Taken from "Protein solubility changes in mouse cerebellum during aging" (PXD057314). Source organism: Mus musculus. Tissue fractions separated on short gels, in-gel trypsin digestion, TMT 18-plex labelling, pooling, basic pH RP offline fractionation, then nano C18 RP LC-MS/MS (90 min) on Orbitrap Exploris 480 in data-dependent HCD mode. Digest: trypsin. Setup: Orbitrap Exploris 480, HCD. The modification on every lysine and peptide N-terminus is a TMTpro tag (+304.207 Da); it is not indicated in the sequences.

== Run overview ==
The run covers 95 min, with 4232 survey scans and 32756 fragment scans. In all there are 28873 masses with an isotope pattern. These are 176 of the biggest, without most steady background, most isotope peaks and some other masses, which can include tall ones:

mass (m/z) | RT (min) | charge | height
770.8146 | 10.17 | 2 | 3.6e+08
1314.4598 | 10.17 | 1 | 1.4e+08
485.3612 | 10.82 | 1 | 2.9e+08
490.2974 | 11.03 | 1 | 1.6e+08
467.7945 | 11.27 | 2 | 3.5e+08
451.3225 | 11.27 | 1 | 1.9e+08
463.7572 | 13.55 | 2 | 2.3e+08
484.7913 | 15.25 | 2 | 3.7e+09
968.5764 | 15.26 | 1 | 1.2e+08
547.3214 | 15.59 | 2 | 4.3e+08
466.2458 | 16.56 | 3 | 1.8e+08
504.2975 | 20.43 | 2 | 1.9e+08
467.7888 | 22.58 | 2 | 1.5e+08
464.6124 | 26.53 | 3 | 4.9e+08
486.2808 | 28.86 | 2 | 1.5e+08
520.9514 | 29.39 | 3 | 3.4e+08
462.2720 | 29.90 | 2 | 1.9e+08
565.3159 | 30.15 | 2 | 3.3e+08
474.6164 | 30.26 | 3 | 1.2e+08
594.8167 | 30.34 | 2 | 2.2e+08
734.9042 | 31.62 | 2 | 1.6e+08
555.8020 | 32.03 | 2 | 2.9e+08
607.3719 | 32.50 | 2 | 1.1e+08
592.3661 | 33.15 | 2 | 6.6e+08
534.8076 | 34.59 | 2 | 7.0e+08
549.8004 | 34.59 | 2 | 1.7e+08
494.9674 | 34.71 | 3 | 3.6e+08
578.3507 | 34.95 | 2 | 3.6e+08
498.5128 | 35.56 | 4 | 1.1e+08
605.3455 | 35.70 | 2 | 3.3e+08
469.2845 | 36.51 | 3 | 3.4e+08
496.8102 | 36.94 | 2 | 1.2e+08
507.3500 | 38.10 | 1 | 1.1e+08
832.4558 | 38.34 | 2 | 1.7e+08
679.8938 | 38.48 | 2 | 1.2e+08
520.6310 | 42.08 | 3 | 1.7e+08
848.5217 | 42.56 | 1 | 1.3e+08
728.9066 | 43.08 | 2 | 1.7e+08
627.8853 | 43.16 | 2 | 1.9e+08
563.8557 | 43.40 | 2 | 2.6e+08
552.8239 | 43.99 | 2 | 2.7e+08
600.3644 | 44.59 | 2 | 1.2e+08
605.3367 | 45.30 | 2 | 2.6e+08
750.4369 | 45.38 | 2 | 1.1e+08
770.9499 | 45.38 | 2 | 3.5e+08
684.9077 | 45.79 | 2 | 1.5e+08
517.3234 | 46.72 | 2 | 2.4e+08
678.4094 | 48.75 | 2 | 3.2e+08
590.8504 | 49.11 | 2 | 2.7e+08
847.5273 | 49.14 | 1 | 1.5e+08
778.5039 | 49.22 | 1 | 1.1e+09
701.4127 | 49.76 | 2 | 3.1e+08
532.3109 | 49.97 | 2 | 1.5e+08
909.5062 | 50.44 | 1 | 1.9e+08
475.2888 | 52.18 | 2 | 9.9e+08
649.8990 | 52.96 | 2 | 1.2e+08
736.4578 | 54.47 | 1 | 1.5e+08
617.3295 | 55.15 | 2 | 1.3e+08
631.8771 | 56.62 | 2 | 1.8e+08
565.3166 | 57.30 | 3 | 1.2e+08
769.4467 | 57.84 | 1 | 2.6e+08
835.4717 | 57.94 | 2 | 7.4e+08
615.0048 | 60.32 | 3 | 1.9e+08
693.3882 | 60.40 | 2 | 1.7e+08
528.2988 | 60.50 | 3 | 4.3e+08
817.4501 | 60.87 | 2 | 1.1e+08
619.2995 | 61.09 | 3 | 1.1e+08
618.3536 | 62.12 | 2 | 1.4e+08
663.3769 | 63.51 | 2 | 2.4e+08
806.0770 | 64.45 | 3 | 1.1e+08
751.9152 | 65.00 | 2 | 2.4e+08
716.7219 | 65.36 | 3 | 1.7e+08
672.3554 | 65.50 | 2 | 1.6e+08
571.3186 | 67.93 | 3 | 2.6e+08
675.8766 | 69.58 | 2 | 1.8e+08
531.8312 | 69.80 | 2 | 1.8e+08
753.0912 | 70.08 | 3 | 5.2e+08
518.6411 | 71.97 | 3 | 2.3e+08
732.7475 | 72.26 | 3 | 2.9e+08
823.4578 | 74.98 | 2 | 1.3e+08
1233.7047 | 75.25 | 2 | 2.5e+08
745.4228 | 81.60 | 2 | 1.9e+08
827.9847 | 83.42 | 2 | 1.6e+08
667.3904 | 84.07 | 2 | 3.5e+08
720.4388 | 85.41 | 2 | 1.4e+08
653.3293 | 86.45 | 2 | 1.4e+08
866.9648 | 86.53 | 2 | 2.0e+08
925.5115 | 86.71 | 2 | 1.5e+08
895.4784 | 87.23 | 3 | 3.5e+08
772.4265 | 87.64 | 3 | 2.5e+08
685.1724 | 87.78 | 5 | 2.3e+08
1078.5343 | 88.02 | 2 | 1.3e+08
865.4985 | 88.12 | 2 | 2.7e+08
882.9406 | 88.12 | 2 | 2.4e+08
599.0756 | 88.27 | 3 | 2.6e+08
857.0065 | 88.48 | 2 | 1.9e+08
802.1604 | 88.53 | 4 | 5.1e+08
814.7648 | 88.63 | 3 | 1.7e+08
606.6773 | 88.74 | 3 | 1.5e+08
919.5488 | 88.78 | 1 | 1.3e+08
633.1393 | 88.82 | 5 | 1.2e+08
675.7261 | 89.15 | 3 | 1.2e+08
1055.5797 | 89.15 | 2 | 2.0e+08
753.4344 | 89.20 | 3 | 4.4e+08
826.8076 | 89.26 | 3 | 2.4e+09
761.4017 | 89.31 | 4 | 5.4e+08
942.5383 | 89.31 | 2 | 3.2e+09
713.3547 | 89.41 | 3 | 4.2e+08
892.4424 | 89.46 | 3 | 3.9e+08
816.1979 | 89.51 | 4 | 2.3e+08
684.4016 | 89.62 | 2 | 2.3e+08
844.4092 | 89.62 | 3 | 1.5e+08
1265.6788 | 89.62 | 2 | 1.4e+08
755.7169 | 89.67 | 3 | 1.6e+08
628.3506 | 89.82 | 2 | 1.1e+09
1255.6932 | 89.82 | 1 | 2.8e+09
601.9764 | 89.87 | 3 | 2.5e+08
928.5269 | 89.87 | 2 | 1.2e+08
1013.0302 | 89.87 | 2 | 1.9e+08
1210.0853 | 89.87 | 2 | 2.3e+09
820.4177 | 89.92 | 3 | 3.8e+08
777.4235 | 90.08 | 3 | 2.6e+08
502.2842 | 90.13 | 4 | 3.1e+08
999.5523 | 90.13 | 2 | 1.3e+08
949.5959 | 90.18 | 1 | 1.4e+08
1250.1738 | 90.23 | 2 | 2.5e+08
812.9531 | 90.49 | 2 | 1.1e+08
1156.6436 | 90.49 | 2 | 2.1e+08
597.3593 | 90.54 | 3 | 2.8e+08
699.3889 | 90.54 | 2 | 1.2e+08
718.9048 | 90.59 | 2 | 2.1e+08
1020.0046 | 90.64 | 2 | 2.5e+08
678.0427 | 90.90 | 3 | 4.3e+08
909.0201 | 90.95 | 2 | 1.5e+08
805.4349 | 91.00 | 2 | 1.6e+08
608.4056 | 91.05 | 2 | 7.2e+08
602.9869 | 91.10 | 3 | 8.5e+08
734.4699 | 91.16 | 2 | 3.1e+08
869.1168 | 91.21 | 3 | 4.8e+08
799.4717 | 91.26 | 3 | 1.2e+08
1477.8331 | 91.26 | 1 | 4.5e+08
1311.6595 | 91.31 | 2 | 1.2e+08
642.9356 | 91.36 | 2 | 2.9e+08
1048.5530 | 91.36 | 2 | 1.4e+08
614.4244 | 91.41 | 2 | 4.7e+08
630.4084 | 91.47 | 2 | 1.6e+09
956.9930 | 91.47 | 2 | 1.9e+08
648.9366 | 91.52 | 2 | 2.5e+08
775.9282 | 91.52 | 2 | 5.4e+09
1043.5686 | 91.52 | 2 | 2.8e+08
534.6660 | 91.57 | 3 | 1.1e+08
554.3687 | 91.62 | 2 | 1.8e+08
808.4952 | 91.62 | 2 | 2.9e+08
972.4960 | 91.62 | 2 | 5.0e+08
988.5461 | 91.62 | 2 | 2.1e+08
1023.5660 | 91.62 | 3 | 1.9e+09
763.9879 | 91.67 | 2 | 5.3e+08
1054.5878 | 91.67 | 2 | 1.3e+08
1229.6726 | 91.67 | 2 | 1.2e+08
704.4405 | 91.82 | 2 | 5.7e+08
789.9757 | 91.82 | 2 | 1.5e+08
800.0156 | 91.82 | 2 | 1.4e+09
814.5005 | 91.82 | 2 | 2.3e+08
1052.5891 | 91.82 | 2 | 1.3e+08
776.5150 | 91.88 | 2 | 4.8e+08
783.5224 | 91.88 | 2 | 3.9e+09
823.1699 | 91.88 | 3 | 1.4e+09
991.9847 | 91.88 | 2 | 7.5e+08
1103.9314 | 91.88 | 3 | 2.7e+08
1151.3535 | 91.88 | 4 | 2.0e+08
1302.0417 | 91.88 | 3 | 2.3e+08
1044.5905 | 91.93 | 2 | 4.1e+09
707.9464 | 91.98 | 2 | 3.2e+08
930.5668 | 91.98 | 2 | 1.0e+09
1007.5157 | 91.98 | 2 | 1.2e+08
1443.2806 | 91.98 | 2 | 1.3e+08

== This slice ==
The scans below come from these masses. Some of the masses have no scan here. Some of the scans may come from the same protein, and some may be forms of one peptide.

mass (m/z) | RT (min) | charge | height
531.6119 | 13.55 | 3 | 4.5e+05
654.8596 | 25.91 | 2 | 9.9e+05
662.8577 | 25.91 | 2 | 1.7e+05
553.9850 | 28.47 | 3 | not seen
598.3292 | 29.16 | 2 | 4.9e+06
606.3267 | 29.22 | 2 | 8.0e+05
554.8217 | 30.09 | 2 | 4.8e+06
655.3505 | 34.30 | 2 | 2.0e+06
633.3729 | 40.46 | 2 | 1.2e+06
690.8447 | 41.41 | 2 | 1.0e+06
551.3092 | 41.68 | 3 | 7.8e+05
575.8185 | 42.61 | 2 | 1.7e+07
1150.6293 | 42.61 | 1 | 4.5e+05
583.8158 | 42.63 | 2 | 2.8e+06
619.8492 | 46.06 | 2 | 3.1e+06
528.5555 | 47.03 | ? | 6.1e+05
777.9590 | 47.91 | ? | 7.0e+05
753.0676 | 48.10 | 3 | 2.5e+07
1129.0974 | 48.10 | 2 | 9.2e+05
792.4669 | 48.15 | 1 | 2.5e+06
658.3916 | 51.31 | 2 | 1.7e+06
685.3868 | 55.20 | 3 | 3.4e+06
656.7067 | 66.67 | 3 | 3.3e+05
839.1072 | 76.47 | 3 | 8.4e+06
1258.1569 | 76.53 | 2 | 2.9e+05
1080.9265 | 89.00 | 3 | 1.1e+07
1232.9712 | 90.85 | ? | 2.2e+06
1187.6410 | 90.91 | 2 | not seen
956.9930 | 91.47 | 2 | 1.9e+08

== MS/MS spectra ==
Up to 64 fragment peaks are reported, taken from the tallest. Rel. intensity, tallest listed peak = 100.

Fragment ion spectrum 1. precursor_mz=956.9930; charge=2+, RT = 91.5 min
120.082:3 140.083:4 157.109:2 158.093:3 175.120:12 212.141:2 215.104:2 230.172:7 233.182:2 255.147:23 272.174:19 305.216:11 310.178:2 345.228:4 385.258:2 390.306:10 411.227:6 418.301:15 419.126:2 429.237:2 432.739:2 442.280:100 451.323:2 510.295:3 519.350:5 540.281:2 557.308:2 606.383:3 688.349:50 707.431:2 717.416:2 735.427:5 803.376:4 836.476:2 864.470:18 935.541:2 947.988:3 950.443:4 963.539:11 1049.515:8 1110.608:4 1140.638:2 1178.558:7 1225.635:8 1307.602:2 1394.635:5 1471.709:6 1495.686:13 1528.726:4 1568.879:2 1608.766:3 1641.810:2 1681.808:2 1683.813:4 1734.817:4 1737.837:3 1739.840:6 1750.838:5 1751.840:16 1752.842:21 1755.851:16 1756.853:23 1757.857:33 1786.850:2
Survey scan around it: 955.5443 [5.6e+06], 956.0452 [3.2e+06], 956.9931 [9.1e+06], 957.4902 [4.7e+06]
Possible sequences:
1. LTSEEVFDMDGIPR	0.99
From: Serine/threonine-protein phosphatase 2B catalytic subunit beta isoform (Ppp3cb, P48453)
Assigned peaks: 120.082 Imm-F, 157.109 y(1)-H2O, 158.093 y(1)-NH3, 175.120 y(1), 255.147 y(2)-NH3, 272.174 y(2), 305.216 tag ion, 385.258 y(3), 390.306 a(1), 418.301 b(1), 419.126 internal-DMDG, 442.280 y(4), 519.350 b(2), 540.281 y(5)-NH3, 557.308 y(5), 606.383 b(3), 688.349 y(6), 707.431 a(4), 717.416 b(4)-H2O, 735.427 b(4), 803.376 y(7), 836.476 a(5), 864.470 b(5), 935.541 a(6), 947.988 parent-H2O++, 950.443 y(8), 963.539 b(6), 1049.515 y(9), 1110.608 b(7), 1178.558 y(10), 1225.635 b(8), 1307.602 y(11), 1394.635 y(12), 1471.709 b(10), 1495.686 y(13), 1528.726 b(11), 1641.810 b(12)

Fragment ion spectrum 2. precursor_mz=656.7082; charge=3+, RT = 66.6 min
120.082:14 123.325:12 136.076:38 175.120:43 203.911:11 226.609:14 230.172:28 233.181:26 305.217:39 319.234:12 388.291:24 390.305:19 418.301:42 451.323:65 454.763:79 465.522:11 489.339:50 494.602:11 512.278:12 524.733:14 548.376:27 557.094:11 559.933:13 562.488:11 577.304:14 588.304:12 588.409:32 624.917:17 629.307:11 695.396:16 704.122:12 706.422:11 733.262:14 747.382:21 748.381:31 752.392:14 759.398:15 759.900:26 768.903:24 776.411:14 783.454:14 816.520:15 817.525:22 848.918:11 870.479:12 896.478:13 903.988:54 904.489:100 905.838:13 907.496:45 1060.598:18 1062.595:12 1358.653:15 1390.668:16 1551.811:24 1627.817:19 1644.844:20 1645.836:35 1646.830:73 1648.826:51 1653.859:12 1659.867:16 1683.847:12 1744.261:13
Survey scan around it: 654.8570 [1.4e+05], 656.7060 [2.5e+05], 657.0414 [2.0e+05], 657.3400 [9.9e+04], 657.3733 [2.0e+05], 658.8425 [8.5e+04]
Possible sequences:
1. IAVVEEDGREDK	0.99
From: Liprin-alpha-2 (Ppfia2, Q8BSS9)
Assigned peaks: 305.217 tag ion, 390.305 a(1), 418.301 b(1), 451.323 y(1), 454.763 y(5)++, 489.339 b(2), 512.278 y(6)++, 588.409 b(3), 695.396 y(3), 759.398 b(11)++, 759.900 b(11)++ iso1, 816.520 b(5), 1060.598 b(7)

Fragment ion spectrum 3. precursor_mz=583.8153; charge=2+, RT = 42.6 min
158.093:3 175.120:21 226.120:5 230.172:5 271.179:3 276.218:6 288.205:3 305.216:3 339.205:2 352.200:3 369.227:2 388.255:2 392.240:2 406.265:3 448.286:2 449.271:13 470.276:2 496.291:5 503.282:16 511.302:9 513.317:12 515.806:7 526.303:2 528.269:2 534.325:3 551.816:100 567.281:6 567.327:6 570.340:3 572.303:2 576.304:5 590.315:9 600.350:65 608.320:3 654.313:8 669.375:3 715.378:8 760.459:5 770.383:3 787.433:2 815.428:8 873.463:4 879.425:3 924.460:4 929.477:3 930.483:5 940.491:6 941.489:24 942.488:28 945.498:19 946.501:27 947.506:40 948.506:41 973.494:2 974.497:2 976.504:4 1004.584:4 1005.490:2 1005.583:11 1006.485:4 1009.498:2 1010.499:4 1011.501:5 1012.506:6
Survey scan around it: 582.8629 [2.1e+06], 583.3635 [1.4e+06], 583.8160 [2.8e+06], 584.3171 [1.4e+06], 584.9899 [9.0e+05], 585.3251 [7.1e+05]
Possible sequences:
1. M[Oxidation]DSPQIR	0.99
From: SLIT-ROBO Rho GTPase-activating protein 2 (Srgap2, Q91Z67)
Assigned peaks: 158.093 y(1)-NH3, 175.120 y(1), 271.179 y(2)-NH3, 288.205 y(2), 305.216 tag ion, 339.205 internal-PQI, 496.291 y(4)-NH3, 503.282 b(2)-CH4SO, 513.317 y(4), 551.816 parent-CH4SO++, 567.281 b(2), 590.315 b(3)-CH4SO, 600.350 y(5), 654.313 b(3), 715.378 y(6), 815.428 b(5)-CH4SO, 879.425 b(5), 974.497 b(6)-H2O

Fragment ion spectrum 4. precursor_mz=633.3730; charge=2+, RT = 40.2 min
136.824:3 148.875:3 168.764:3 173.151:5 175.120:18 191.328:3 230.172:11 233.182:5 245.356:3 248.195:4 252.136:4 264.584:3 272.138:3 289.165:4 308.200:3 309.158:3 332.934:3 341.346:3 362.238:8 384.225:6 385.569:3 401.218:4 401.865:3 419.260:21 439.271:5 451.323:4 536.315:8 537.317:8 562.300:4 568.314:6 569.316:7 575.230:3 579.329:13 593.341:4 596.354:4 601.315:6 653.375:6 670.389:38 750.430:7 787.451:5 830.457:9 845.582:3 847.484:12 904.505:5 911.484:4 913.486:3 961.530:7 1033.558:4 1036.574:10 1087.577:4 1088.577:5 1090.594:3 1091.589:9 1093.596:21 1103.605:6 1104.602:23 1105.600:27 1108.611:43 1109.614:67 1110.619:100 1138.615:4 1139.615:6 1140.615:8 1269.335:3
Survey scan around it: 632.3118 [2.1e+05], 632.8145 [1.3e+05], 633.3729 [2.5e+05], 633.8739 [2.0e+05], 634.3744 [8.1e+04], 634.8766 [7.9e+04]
Possible sequences:
1. GGPPGPPINR	0.99
From: Eukaryotic translation initiation factor 4 gamma 1 (Eif4g1, Q6NZJ6)
Assigned peaks: 175.120 y(1), 252.136 internal-GPP, 272.138 y(2)-NH3, 289.165 y(2), 308.200 internal-PPI, 309.158 internal-GPPG, 362.238 b(1), 419.260 b(2), 579.329 y(5)-NH3, 596.354 y(5), 653.375 y(6), 670.389 b(5), 750.430 y(7), 830.457 y(8)-NH3, 847.484 y(8), 904.505 y(9)

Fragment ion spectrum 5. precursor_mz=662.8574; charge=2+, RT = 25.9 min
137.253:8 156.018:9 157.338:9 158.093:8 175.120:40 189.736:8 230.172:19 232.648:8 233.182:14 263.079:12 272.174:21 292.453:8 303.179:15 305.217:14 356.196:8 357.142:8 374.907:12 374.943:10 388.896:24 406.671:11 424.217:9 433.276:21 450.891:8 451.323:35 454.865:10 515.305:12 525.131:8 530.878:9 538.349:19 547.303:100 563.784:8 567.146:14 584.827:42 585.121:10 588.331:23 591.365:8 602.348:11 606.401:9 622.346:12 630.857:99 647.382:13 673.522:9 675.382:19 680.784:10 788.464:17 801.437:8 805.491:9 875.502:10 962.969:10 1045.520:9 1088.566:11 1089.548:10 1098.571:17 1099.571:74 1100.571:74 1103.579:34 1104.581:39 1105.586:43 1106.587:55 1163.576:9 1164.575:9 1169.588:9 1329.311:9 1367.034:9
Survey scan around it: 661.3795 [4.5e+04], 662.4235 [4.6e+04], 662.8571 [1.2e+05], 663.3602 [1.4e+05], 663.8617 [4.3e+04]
Possible sequences:
1. QQNISM[Oxidation]QR	0.90
From: Pericentriolar material 1 protein (Pcm1, Q9R0L6)
Assigned peaks: 158.093 y(1)-NH3, 175.120 y(1), 303.179 y(2), 305.217 tag ion, 433.276 b(1), 630.857 parent-CH4SO++, 647.382 a(3), 675.382 b(3), 788.464 b(4), 875.502 b(5)

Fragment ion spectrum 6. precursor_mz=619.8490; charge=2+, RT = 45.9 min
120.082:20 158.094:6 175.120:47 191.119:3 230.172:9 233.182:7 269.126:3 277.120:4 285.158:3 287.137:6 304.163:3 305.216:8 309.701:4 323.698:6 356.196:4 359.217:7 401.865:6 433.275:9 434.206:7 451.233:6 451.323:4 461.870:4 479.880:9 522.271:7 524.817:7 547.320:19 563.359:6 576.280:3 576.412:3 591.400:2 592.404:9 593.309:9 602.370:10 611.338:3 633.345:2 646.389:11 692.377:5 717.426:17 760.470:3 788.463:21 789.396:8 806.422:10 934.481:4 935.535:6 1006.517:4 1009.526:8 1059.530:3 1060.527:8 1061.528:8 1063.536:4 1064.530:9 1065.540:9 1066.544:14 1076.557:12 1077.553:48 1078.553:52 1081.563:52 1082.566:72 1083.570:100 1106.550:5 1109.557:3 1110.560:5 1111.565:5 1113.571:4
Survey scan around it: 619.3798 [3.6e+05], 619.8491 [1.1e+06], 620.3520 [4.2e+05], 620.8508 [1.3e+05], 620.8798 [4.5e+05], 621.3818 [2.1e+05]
Possible sequences:
1. QNVAAFER	0.99
From: Coenzyme Q-binding protein COQ10 homolog B, mitochondrial (Coq10a, E9Q3H6)
Assigned peaks: 120.082 Imm-F, 158.094 y(1)-NH3, 175.120 y(1), 285.158 internal-NVA, 287.137 y(2)-NH3, 304.163 y(2), 305.216 tag ion, 356.196 internal-NVAA, 433.275 b(1), 434.206 y(3)-NH3, 451.233 y(3), 522.271 y(4), 547.320 b(2), 576.280 y(5)-NH3, 593.309 y(5), 611.338 parent-NH3++, 646.389 b(3), 692.377 y(6), 717.426 b(4), 760.470 a(5), 788.463 b(5), 789.396 y(7)-NH3, 806.422 y(7), 935.535 b(6)

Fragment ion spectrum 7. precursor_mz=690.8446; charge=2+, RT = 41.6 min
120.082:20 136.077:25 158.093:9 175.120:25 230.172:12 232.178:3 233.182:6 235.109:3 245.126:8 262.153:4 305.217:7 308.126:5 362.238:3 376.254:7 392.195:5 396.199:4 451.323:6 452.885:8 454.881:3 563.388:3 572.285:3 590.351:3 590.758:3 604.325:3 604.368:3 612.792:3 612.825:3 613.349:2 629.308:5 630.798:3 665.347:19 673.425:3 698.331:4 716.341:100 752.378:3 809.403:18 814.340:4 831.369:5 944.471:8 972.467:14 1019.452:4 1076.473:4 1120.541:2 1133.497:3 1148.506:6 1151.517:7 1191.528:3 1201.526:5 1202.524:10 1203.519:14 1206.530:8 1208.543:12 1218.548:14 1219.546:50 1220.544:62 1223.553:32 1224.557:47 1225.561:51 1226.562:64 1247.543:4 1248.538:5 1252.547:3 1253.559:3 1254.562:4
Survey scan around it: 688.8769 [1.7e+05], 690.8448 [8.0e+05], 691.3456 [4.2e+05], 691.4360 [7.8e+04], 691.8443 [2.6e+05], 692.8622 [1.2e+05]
Possible sequences:
1. GSTDSGYFSR	0.99
From: Zinc finger protein 40 (Hivep1, Q03172) (or a close relative)
Assigned peaks: 120.082 Imm-F, 136.077 Imm-Y, 158.093 y(1)-NH3, 175.120 y(1), 245.126 y(2)-NH3, 262.153 y(2), 305.217 tag ion, 308.126 internal-SGY, 362.238 b(1), 392.195 y(3)-NH3, 572.285 y(4), 629.308 y(5), 665.347 b(4), 698.331 y(6)-H2O, 716.341 y(6), 752.378 b(5), 809.403 b(6), 814.340 y(7)-NH3, 831.369 y(7), 944.471 a(7), 972.467 b(7), 1019.452 y(9)

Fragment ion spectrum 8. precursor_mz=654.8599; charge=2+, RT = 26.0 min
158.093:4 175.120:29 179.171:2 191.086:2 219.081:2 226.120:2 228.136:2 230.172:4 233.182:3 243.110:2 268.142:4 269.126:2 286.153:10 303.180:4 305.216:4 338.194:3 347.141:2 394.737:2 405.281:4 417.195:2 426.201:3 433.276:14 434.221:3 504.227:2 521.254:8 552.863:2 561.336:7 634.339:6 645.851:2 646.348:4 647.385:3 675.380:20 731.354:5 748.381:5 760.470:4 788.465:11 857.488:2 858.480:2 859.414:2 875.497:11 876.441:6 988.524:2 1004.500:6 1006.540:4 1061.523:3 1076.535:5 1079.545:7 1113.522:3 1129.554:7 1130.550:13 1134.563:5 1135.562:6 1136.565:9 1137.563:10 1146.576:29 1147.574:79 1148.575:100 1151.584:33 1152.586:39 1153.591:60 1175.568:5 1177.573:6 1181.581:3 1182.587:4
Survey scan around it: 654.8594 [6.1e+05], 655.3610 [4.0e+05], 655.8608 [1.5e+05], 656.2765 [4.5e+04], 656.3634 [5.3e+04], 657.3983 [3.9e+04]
Compared with scan 5, this peptide measures about 15.99 Da lighter. The peaks in common include that scan's b(1), b(3), b(4), b(5), y(1) and y(2).
Possible sequences:
1. QQNISMQR	0.99
From: Pericentriolar material 1 protein (Pcm1, Q9R0L6)
Assigned peaks: 158.093 y(1)-NH3, 175.120 y(1), 286.153 y(2)-NH3, 303.180 y(2), 305.216 tag ion, 347.141 internal-SMQ, 405.281 a(1), 417.195 y(3)-NH3, 433.276 b(1), 434.221 y(3), 504.227 y(4)-NH3, 521.254 y(4), 561.336 b(2), 634.339 y(5), 645.851 parent-H2O++, 646.348 parent-NH3++, 647.385 a(3), 675.380 b(3), 731.354 y(6)-NH3, 748.381 y(6), 760.470 a(4), 788.465 b(4), 857.488 b(5)-H2O, 859.414 y(7)-NH3, 875.497 b(5), 876.441 y(7), 988.524 b(6)-H2O, 1006.540 b(6)

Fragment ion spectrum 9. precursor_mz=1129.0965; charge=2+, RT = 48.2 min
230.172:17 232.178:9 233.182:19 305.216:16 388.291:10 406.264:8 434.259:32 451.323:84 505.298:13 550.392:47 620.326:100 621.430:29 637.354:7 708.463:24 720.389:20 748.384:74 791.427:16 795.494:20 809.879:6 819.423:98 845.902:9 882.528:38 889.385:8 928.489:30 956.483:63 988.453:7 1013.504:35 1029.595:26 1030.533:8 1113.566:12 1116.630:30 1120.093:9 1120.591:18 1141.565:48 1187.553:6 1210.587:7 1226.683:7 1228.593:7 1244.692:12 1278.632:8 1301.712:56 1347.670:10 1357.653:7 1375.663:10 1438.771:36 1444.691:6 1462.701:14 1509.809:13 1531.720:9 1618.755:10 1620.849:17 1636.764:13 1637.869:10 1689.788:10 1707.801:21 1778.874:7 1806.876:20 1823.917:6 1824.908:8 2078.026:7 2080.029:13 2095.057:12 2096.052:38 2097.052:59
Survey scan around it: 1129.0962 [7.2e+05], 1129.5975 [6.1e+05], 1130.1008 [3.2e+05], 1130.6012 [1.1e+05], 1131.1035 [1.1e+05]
Possible sequences:
1. EADQAHGQSFSSSAVK	0.99
From: Transmembrane protein 201 (Tmem201, A2A8U2)
Assigned peaks: 305.216 tag ion, 406.264 a(1), 434.259 b(1), 451.323 y(1), 505.298 b(2), 550.392 y(2), 620.326 b(3), 621.430 y(3), 708.463 y(4), 720.389 a(4), 748.384 b(4), 791.427 a(5), 795.494 y(5), 809.879 b(13)-H2O++, 819.423 b(5), 882.528 y(6), 928.489 a(6), 956.483 b(6), 1013.504 b(7), 1029.595 y(7), 1113.566 a(8), 1116.630 y(8), 1120.093 parent-H2O++, 1120.591 parent-NH3++, 1141.565 b(8), 1210.587 b(9)-H2O, 1226.683 y(9)-H2O, 1228.593 b(9), 1244.692 y(9), 1301.712 y(10), 1347.670 a(10), 1357.653 b(10)-H2O, 1375.663 b(10), 1438.771 y(11), 1444.691 b(11)-H2O, 1462.701 b(11), 1509.809 y(12), 1531.720 b(12)-H2O, 1618.755 b(13)-H2O, 1620.849 y(13)-NH3, 1636.764 b(13), 1637.869 y(13), 1689.788 b(14)-H2O, 1707.801 b(14), 1778.874 a(15), 1806.876 b(15)

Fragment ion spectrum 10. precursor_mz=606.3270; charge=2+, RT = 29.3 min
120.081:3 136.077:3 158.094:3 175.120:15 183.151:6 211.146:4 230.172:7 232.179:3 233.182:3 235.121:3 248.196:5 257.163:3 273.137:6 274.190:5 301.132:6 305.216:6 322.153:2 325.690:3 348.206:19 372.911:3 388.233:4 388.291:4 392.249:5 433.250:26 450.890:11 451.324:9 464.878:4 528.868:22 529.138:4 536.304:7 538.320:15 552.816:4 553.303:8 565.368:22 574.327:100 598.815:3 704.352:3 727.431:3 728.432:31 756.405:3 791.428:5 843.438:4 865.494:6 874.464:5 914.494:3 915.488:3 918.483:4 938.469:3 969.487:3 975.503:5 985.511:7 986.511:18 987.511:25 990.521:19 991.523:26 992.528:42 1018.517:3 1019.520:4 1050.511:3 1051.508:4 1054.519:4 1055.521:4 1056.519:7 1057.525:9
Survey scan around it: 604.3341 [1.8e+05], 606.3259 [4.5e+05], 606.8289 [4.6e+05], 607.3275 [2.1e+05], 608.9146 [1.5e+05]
Possible sequences:
1. SSGPTGM[Oxidation]VR	0.90
From: APC membrane recruitment protein 2 (Amer2, Q8CCJ4)
Assigned peaks: 158.094 y(1)-NH3, 175.120 y(1), 257.163 y(2)-NH3, 274.190 y(2), 305.216 tag ion, 392.249 b(1), 536.304 b(3), 574.327 parent-CH4SO++, 756.405 y(8)-CH4SO, 791.428 b(6), 874.464 b(7)-CH4SO, 938.469 b(7), 1019.520 b(8)-H2O

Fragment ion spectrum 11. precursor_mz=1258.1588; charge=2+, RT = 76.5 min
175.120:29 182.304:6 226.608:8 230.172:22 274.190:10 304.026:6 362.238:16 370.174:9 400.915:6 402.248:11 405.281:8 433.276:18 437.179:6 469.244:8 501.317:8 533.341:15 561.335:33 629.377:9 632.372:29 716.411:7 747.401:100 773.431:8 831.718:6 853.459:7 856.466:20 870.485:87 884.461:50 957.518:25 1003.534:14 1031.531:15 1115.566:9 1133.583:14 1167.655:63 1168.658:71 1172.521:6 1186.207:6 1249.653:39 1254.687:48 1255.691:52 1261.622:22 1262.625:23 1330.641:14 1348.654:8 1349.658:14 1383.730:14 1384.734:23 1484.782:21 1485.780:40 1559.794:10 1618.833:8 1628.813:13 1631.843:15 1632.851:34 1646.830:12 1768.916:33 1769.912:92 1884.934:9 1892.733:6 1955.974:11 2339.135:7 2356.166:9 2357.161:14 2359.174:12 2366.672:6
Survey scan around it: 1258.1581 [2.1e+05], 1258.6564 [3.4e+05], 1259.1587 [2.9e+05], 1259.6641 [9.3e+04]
Possible sequences:
1. GAQADHFTESPLSPGSQVQVR	0.99
From: Alanyl-tRNA editing protein Aarsd1 (Aarsd1, Q3THG9)
Assigned peaks: 175.120 y(1), 274.190 y(2), 362.238 b(1), 370.174 internal-PGSQ, 402.248 y(3), 405.281 a(2), 433.276 b(2), 469.244 internal-PGSQV, 501.317 y(4), 533.341 a(3), 561.335 b(3), 629.377 y(5), 632.372 b(4), 716.411 y(6), 747.401 b(5), 773.431 y(7), 853.459 y(8)-NH3, 856.466 a(6), 870.485 y(8), 884.461 b(6), 957.518 y(9), 1003.534 a(7), 1031.531 b(7), 1167.655 y(11), 1168.658 y(11) iso1, 1254.687 y(12), 1255.691 y(12) iso1, 1261.622 b(9), 1262.625 b(9) iso1, 1330.641 b(10)-H2O, 1348.654 b(10), 1383.730 y(13), 1384.734 y(13) iso1, 1484.782 y(14), 1631.843 y(15), 1768.916 y(16)

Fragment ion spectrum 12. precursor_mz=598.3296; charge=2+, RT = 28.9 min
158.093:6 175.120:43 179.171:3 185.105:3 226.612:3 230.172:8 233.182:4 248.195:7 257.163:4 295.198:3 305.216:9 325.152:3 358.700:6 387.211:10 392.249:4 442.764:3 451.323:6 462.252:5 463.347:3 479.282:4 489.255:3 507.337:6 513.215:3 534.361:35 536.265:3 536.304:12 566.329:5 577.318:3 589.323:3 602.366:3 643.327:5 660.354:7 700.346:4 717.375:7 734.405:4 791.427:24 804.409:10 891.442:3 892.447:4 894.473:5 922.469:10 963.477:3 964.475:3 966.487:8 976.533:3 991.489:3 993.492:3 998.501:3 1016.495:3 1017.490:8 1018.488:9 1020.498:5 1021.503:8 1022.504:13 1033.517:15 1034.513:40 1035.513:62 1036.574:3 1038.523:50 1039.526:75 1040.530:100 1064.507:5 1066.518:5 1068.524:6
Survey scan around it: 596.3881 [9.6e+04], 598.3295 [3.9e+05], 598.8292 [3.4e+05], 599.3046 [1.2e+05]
Against scan 10, this peptide measures about 15.99 Da lighter. Recurring here: that scan's b(1), b(3), b(6) and y(1). Moved by the same mass: that scan's b(7) to 922.469.
Possible sequences:
1. SSGPTGMVR	0.99
From: APC membrane recruitment protein 2 (Amer2, Q8CCJ4)
Assigned peaks: 158.093 y(1)-NH3, 175.120 y(1), 257.163 y(2)-NH3, 305.216 tag ion, 392.249 b(1), 462.252 y(4), 479.282 b(2), 536.304 b(3), 589.323 parent-H2O++, 643.327 y(6)-NH3, 660.354 y(6), 700.346 y(7)-NH3, 717.375 y(7), 734.405 b(5), 791.427 b(6), 804.409 y(8), 894.473 a(7), 922.469 b(7)

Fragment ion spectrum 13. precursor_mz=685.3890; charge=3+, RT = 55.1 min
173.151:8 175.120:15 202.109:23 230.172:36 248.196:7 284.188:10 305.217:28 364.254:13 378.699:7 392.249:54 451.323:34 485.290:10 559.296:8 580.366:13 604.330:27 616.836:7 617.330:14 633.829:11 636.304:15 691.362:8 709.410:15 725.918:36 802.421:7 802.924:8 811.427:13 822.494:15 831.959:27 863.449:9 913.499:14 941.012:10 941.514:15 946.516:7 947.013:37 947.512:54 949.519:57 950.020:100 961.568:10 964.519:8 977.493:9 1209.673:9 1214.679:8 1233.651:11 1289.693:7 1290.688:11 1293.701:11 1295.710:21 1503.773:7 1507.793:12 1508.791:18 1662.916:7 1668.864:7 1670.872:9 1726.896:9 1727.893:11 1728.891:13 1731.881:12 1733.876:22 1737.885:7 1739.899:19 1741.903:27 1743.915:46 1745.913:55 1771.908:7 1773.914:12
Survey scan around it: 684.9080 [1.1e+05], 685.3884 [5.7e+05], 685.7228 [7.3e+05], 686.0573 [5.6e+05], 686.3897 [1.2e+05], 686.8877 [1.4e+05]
Possible sequences:
1. SPDSTANVRIEEK	0.99
From: SLIT-ROBO Rho GTPase-activating protein 2 (Srgap2, Q91Z67)
Assigned peaks: 305.217 tag ion, 364.254 a(1), 392.249 b(1), 451.323 y(1), 580.366 y(2), 604.330 b(3), 616.836 b(9)++, 691.362 b(4), 709.410 y(3), 725.918 y(10)++, 802.421 b(12)++, 802.924 b(12)++ iso1, 822.494 y(4), 831.959 y(12)++, 863.449 b(6), 961.568 y(5)-NH3, 977.493 b(7), 1662.916 y(12)

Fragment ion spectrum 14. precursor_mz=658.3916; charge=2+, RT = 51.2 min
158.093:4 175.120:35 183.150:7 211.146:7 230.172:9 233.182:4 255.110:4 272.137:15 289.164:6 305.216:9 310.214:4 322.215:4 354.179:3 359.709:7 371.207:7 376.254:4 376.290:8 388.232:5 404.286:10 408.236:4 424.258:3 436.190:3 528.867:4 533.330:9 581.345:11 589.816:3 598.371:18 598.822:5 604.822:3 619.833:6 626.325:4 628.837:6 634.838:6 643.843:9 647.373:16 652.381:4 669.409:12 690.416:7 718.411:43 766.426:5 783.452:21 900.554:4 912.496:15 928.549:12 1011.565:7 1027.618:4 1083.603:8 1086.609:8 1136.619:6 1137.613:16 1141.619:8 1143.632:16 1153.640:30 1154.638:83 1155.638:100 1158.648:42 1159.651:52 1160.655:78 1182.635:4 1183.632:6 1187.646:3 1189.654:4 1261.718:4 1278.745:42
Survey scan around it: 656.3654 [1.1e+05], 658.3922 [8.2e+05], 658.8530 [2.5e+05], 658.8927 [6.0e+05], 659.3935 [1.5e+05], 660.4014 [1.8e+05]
Possible sequences:
1. VENAPIVNR	0.99
From: F-box only protein 38 (Fbxo38, Q8BMI0)
Assigned peaks: 158.093 y(1)-NH3, 175.120 y(1), 272.137 y(2)-NH3, 289.164 y(2), 305.216 tag ion, 310.214 internal-PIV, 371.207 y(3)-NH3, 376.290 a(1), 388.232 y(3), 404.286 b(1), 424.258 internal-PIVN, 533.330 b(2), 581.345 y(5)-NH3, 598.371 y(5), 647.373 b(3), 652.381 y(6)-NH3, 669.409 y(6), 690.416 a(4), 718.411 b(4), 766.426 y(7)-NH3, 783.452 y(7), 900.554 a(6), 912.496 y(8), 928.549 b(6), 1027.618 b(7)

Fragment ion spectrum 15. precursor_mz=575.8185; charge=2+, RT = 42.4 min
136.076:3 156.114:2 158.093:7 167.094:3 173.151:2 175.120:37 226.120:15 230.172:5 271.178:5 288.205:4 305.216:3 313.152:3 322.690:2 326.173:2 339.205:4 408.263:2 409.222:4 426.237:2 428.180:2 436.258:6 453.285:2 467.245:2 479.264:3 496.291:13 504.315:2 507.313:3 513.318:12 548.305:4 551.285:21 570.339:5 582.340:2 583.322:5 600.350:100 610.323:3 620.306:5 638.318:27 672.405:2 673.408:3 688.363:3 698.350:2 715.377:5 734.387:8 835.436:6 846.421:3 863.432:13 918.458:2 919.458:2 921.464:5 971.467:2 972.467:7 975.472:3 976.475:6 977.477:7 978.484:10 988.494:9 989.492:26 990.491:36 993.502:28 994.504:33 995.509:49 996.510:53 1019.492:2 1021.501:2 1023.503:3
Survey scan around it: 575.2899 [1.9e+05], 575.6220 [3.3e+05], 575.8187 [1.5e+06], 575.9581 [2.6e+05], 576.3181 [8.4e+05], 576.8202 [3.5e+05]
Compared with scan 3, the neutral mass is about 15.99 Da lighter. The peaks in common include that scan's y(1), y(2), y(4), y(5) and y(6). Shifted by that mass: scan 3's b(2) to 551.285, b(3) to 638.318, b(5) to 863.432.
Possible sequences:
1. MDSPQIR	0.99
From: SLIT-ROBO Rho GTPase-activating protein 2 (Srgap2, Q91Z67)
Assigned peaks: 158.093 y(1)-NH3, 175.120 y(1), 226.120 internal-PQ, 271.178 y(2)-NH3, 288.205 y(2), 305.216 tag ion, 313.152 internal-SPQ, 339.205 internal-PQI, 408.263 a(1), 426.237 internal-SPQI, 428.180 internal-DSPQ, 436.258 b(1), 496.291 y(4)-NH3, 513.318 y(4), 551.285 b(2), 582.340 y(5)-H2O, 583.322 y(5)-NH3, 600.350 y(5), 610.323 a(3), 620.306 b(3)-H2O, 638.318 b(3), 698.350 y(6)-NH3, 715.377 y(6), 835.436 a(5), 863.432 b(5)

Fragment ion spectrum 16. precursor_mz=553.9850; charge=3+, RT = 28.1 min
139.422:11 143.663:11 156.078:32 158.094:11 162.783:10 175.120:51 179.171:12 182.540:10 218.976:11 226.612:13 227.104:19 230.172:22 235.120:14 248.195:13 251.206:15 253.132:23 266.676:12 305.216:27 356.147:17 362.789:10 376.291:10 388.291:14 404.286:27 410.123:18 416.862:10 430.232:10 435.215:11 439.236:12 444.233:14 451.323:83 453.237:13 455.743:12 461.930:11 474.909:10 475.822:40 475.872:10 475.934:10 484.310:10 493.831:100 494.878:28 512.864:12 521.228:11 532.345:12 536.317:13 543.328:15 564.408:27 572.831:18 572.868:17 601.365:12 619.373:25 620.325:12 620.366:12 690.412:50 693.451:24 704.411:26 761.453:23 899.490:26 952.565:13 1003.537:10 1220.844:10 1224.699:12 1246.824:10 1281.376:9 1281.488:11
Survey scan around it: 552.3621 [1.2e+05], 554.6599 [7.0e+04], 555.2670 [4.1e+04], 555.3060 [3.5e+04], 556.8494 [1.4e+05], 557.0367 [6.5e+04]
Possible sequences:
1. VQSAAPARPGPAPH	0.99
From: Eukaryotic translation initiation factor 4 gamma 1 (Eif4g1, Q6NZJ6)
Assigned peaks: 156.078 y(1), 235.120 y(2)-H2O, 253.132 y(2), 305.216 tag ion, 376.291 a(1), 404.286 b(1), 532.345 b(2), 543.328 b(8)++, 601.365 b(3)-H2O, 619.373 b(3), 620.325 y(13)-NH3++, 620.366 b(10)++, 690.412 b(4), 704.411 b(12)++, 761.453 b(5), 899.490 y(9)

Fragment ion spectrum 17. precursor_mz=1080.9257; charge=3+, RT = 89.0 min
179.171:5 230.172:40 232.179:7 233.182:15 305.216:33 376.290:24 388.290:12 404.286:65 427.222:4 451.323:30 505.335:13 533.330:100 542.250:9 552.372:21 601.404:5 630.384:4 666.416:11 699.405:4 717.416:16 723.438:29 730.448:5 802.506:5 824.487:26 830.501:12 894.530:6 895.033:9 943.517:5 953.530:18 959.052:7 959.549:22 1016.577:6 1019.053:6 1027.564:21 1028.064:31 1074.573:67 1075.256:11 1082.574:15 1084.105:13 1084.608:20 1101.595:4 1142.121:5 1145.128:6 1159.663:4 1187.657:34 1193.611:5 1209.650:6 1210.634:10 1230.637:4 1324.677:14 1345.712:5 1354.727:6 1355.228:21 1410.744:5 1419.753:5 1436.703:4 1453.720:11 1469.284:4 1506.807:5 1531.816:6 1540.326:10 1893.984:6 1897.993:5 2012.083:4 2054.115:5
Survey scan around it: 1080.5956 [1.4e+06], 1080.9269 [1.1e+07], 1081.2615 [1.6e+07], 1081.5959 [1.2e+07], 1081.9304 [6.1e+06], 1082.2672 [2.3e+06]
Possible sequences:
1. VEPSLEDLPAKENQEETGNTK	0.99
From: Ermin (Ermn, Q5EBJ4)
Assigned peaks: 305.216 tag ion, 376.290 a(1), 404.286 b(1), 427.222 internal-EPSL, 451.323 y(1), 505.335 a(2), 533.330 b(2), 542.250 internal-PSLED, 552.372 y(2), 601.404 internal-PAK, 630.384 b(3), 666.416 y(3), 699.405 b(4)-H2O, 717.416 b(4), 723.438 y(4), 730.448 internal-PAKE, 802.506 a(5), 824.487 y(5), 830.501 b(5), 894.530 b(11)++, 895.033 b(11)++ iso1, 943.517 y(11)++, 953.530 y(6), 959.052 b(12)++, 959.549 b(6), 1019.053 y(13)-NH3++, 1027.564 y(13)++, 1028.064 y(13)++ iso1, 1074.573 b(7), 1075.256 parent-NH3+++, 1082.574 y(7), 1084.105 y(14)++, 1084.608 y(14)++ iso1, 1159.663 a(8), 1187.657 b(8), 1193.611 y(8)-NH3, 1210.634 y(8), 1324.677 y(9), 1345.712 y(19)-H2O++, 1354.727 y(19)++, 1410.744 y(20)-NH3++, 1436.703 y(10)-NH3, 1453.720 y(10), 2054.115 y(13)

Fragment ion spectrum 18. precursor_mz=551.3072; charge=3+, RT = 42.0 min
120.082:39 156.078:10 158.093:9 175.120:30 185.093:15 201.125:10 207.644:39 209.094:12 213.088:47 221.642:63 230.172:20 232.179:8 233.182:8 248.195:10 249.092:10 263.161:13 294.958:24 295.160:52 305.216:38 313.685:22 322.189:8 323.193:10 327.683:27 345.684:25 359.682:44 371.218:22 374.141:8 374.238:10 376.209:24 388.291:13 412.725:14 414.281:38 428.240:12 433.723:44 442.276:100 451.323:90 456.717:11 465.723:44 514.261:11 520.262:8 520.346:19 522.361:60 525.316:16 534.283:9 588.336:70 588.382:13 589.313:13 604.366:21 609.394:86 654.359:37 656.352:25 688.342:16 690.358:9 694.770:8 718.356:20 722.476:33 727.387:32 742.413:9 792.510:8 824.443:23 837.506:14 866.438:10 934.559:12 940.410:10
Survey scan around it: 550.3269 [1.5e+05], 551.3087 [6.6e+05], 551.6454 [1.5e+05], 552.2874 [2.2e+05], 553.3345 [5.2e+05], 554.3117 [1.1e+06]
Possible sequences:
1. HM[Oxidation]EPDLSAK	0.99
From: Evolutionarily conserved signaling intermediate in Toll pathway, mitochondrial (Ecsit, Q9QZH6)
Assigned peaks: 185.093 internal-PD-CO, 201.125 internal-LS, 213.088 internal-PD, 221.642 b(1)++, 295.160 b(2)++, 305.216 tag ion, 359.682 b(3)++, 374.141 internal-M[Oxidation]EP, 414.281 a(1), 442.276 b(1), 451.323 y(1), 456.717 b(5)-H2O++, 465.723 b(5)++, 522.361 y(2), 525.316 b(2)-CH4SO, 589.313 b(2), 609.394 y(3), 654.359 b(3)-CH4SO, 690.358 a(3), 718.356 b(3), 722.476 y(4), 837.506 y(5), 866.438 b(5)-CH4SO, 934.559 y(6)

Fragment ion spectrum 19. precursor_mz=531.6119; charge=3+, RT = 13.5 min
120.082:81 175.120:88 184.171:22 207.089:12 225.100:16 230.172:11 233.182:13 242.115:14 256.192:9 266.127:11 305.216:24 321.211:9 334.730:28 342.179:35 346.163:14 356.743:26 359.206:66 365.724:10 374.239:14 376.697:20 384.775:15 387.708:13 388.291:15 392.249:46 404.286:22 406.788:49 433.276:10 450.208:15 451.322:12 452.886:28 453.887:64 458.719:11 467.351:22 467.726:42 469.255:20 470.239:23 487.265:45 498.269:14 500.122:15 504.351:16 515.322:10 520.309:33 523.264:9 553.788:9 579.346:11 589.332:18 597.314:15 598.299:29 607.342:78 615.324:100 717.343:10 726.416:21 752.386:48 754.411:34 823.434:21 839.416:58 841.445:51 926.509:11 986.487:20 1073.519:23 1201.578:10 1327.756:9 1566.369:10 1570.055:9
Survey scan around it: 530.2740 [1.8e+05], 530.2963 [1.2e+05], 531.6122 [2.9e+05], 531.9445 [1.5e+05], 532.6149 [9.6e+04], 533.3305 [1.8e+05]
Possible sequences:
1. SQSFSHQQPSR	0.99
From: Trafficking protein particle complex subunit 14 (Trappc14, Q3UTZ3)
Assigned peaks: 120.082 Imm-F, 175.120 y(1), 207.089 internal-SH-H2O, 225.100 internal-SH, 266.127 internal-HQ, 305.216 tag ion, 342.179 y(3)-NH3, 359.206 y(3), 376.697 y(6)++, 392.249 b(1), 469.255 y(4)-H2O, 470.239 y(4)-NH3, 487.265 y(4), 520.309 b(2), 553.788 b(7)++, 579.346 a(3), 589.332 b(3)-H2O, 597.314 y(5)-H2O, 598.299 y(5)-NH3, 607.342 b(3), 615.324 y(5), 726.416 a(4), 752.386 y(6), 754.411 b(4), 823.434 b(5)-H2O, 839.416 y(7), 841.445 b(5), 986.487 y(8), 1073.519 y(9), 1201.578 y(10)

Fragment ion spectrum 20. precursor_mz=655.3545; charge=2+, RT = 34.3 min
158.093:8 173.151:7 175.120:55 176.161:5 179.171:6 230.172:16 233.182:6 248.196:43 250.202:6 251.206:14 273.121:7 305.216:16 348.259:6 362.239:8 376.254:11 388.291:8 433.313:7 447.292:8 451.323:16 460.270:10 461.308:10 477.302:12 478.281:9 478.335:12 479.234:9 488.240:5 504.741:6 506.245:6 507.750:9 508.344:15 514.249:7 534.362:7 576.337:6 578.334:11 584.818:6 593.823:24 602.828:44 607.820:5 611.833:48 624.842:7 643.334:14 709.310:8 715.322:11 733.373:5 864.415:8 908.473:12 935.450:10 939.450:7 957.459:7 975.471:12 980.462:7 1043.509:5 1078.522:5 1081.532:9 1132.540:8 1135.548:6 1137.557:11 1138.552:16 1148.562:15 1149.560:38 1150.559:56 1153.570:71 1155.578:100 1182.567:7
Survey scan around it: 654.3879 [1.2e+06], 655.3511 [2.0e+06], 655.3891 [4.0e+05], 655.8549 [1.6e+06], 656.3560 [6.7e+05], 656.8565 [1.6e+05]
Possible sequences:
1. AAMSGQGIDR	0.90
From: Palmitoyl thioesterase CPT1C (Cpt1c, Q8BGD5)
Assigned peaks: 158.093 y(1)-NH3, 175.120 y(1), 273.121 y(2)-NH3, 305.216 tag ion, 348.259 a(1), 376.254 b(1), 447.292 b(2), 578.334 b(3)

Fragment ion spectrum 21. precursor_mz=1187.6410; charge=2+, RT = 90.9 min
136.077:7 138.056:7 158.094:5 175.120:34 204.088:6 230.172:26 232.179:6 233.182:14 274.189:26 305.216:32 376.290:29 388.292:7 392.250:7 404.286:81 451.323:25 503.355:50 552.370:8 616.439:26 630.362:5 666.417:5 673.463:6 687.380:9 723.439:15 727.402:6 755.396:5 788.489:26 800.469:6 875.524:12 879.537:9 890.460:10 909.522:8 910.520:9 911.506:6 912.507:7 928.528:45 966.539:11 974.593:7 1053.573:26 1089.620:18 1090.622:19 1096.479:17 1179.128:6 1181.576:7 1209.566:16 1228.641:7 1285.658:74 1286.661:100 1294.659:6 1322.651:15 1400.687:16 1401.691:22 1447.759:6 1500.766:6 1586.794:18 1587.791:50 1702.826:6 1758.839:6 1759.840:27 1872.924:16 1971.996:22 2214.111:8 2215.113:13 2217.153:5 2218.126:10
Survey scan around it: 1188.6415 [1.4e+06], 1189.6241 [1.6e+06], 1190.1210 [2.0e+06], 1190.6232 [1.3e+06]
Possible sequences:
1. VVLGDSVDGGGADQLGGVAEVR	0.99
From: Guided entry of tail-anchored proteins factor CAMLG (Camlg, P49070)
Assigned peaks: 158.094 y(1)-NH3, 175.120 y(1), 274.189 y(2), 305.216 tag ion, 376.290 a(1), 404.286 b(1), 503.355 b(2), 616.439 b(3), 630.362 y(6), 673.463 b(4), 687.380 y(7), 788.489 b(5), 800.469 y(8), 875.524 b(6), 910.520 y(9)-H2O, 911.506 y(9)-NH3, 928.528 y(9), 974.593 b(7), 1089.620 b(8), 1090.622 b(8) iso1, 1179.128 parent-NH3++, 1228.641 y(13), 1285.658 y(14), 1286.661 y(14) iso1, 1400.687 y(15), 1401.691 y(15) iso1, 1586.794 y(17), 1758.839 y(19)

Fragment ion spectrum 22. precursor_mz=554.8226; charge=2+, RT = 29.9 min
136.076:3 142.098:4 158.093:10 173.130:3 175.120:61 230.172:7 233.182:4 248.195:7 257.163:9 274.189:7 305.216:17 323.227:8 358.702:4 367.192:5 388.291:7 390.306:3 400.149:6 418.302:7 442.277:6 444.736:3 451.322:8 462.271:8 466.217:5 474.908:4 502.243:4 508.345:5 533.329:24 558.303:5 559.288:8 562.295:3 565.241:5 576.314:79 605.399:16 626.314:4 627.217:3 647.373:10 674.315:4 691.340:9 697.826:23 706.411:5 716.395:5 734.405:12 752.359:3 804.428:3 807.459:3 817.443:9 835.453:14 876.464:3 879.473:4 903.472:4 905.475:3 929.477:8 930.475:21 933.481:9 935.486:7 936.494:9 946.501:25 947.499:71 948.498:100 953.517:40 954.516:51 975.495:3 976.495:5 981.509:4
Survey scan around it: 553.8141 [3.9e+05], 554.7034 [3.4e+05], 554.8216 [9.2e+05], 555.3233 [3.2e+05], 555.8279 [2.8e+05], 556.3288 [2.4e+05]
Possible sequences:
1. LDNSTVR	0.99
From: Liprin-alpha-2 (Ppfia2, Q8BSS9)
Assigned peaks: 158.093 y(1)-NH3, 175.120 y(1), 257.163 y(2)-NH3, 274.189 y(2), 305.216 tag ion, 390.306 a(1), 418.302 b(1), 462.271 y(4), 533.329 b(2), 558.303 y(5)-H2O, 559.288 y(5)-NH3, 576.314 y(5), 647.373 b(3), 674.315 y(6)-NH3, 691.340 y(6), 706.411 a(4), 716.395 b(4)-H2O, 734.405 b(4), 807.459 a(5), 817.443 b(5)-H2O, 835.453 b(5)

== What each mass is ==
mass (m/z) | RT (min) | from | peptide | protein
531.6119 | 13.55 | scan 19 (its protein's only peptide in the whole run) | SQSFSHQQPSR | Trappc14 (rests on one peptide)
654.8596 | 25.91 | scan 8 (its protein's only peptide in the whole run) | QQNISMQR | Pcm1 (rests on one peptide)
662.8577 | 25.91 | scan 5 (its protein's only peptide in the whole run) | QQNISM[Oxidation]QR | Pcm1 (rests on one peptide)
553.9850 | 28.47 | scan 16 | VQSAAPARPGPAPH | Eif4g1
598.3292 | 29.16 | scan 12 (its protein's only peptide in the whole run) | SSGPTGMVR | Amer2 (rests on one peptide)
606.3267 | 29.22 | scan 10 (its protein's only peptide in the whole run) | SSGPTGM[Oxidation]VR | Amer2 (rests on one peptide)
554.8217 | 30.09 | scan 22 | LDNSTVR | Ppfia2
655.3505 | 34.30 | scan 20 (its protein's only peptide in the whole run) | AAMSGQGIDR | Cpt1c (rests on one peptide)
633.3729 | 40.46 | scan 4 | GGPPGPPINR | Eif4g1
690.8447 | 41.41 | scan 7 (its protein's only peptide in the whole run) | GSTDSGYFSR | Hivep1 (or a close relative) (rests on one peptide)
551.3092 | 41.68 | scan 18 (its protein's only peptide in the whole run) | HM[Oxidation]EPDLSAK | Ecsit (rests on one peptide)
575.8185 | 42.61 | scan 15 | MDSPQIR | Srgap2
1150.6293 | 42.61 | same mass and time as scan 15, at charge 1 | MDSPQIR | Srgap2
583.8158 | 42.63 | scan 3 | M[Oxidation]DSPQIR | Srgap2
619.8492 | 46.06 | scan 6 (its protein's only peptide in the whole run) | QNVAAFER | Coq10a (rests on one peptide)
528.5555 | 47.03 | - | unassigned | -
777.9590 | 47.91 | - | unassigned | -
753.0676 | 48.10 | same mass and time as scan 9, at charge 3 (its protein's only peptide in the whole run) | EADQAHGQSFSSSAVK | Tmem201 (rests on one peptide)
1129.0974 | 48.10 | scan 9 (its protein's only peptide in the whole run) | EADQAHGQSFSSSAVK | Tmem201 (rests on one peptide)
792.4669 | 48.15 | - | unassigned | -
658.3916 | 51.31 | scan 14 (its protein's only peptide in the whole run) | VENAPIVNR | Fbxo38 (rests on one peptide)
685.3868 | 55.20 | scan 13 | SPDSTANVRIEEK | Srgap2
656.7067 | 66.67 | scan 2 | IAVVEEDGREDK | Ppfia2
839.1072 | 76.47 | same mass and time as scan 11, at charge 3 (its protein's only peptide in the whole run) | GAQADHFTESPLSPGSQVQVR | Aarsd1 (rests on one peptide)
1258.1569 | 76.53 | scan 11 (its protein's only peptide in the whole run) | GAQADHFTESPLSPGSQVQVR | Aarsd1 (rests on one peptide)
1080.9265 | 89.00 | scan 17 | VEPSLEDLPAKENQEETGNTK | Ermn
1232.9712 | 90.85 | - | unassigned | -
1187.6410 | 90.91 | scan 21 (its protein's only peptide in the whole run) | VVLGDSVDGGGADQLGGVAEVR | Camlg (rests on one peptide)
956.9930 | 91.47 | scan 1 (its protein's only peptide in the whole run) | LTSEEVFDMDGIPR | Ppp3cb (rests on one peptide)

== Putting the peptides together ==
- Scans 2 and 22: 2 peptides of Liprin-alpha-2 (Ppfia2, Q8BSS9). These scans cover residues 755-766 and 1247-1253 of its 1257 residues.
- Scans 3, 13 and 15: 2 peptides of SLIT-ROBO Rho GTPase-activating protein 2 (Srgap2, Q91Z67). These scans cover residues 206-218 and 914-920 of its 1071 residues.
- Scans 4 and 16: 2 peptides of Eukaryotic translation initiation factor 4 gamma 1 (Eif4g1, Q6NZJ6). These scans cover residues 73-86 and 1037-1046 of its 1600 residues.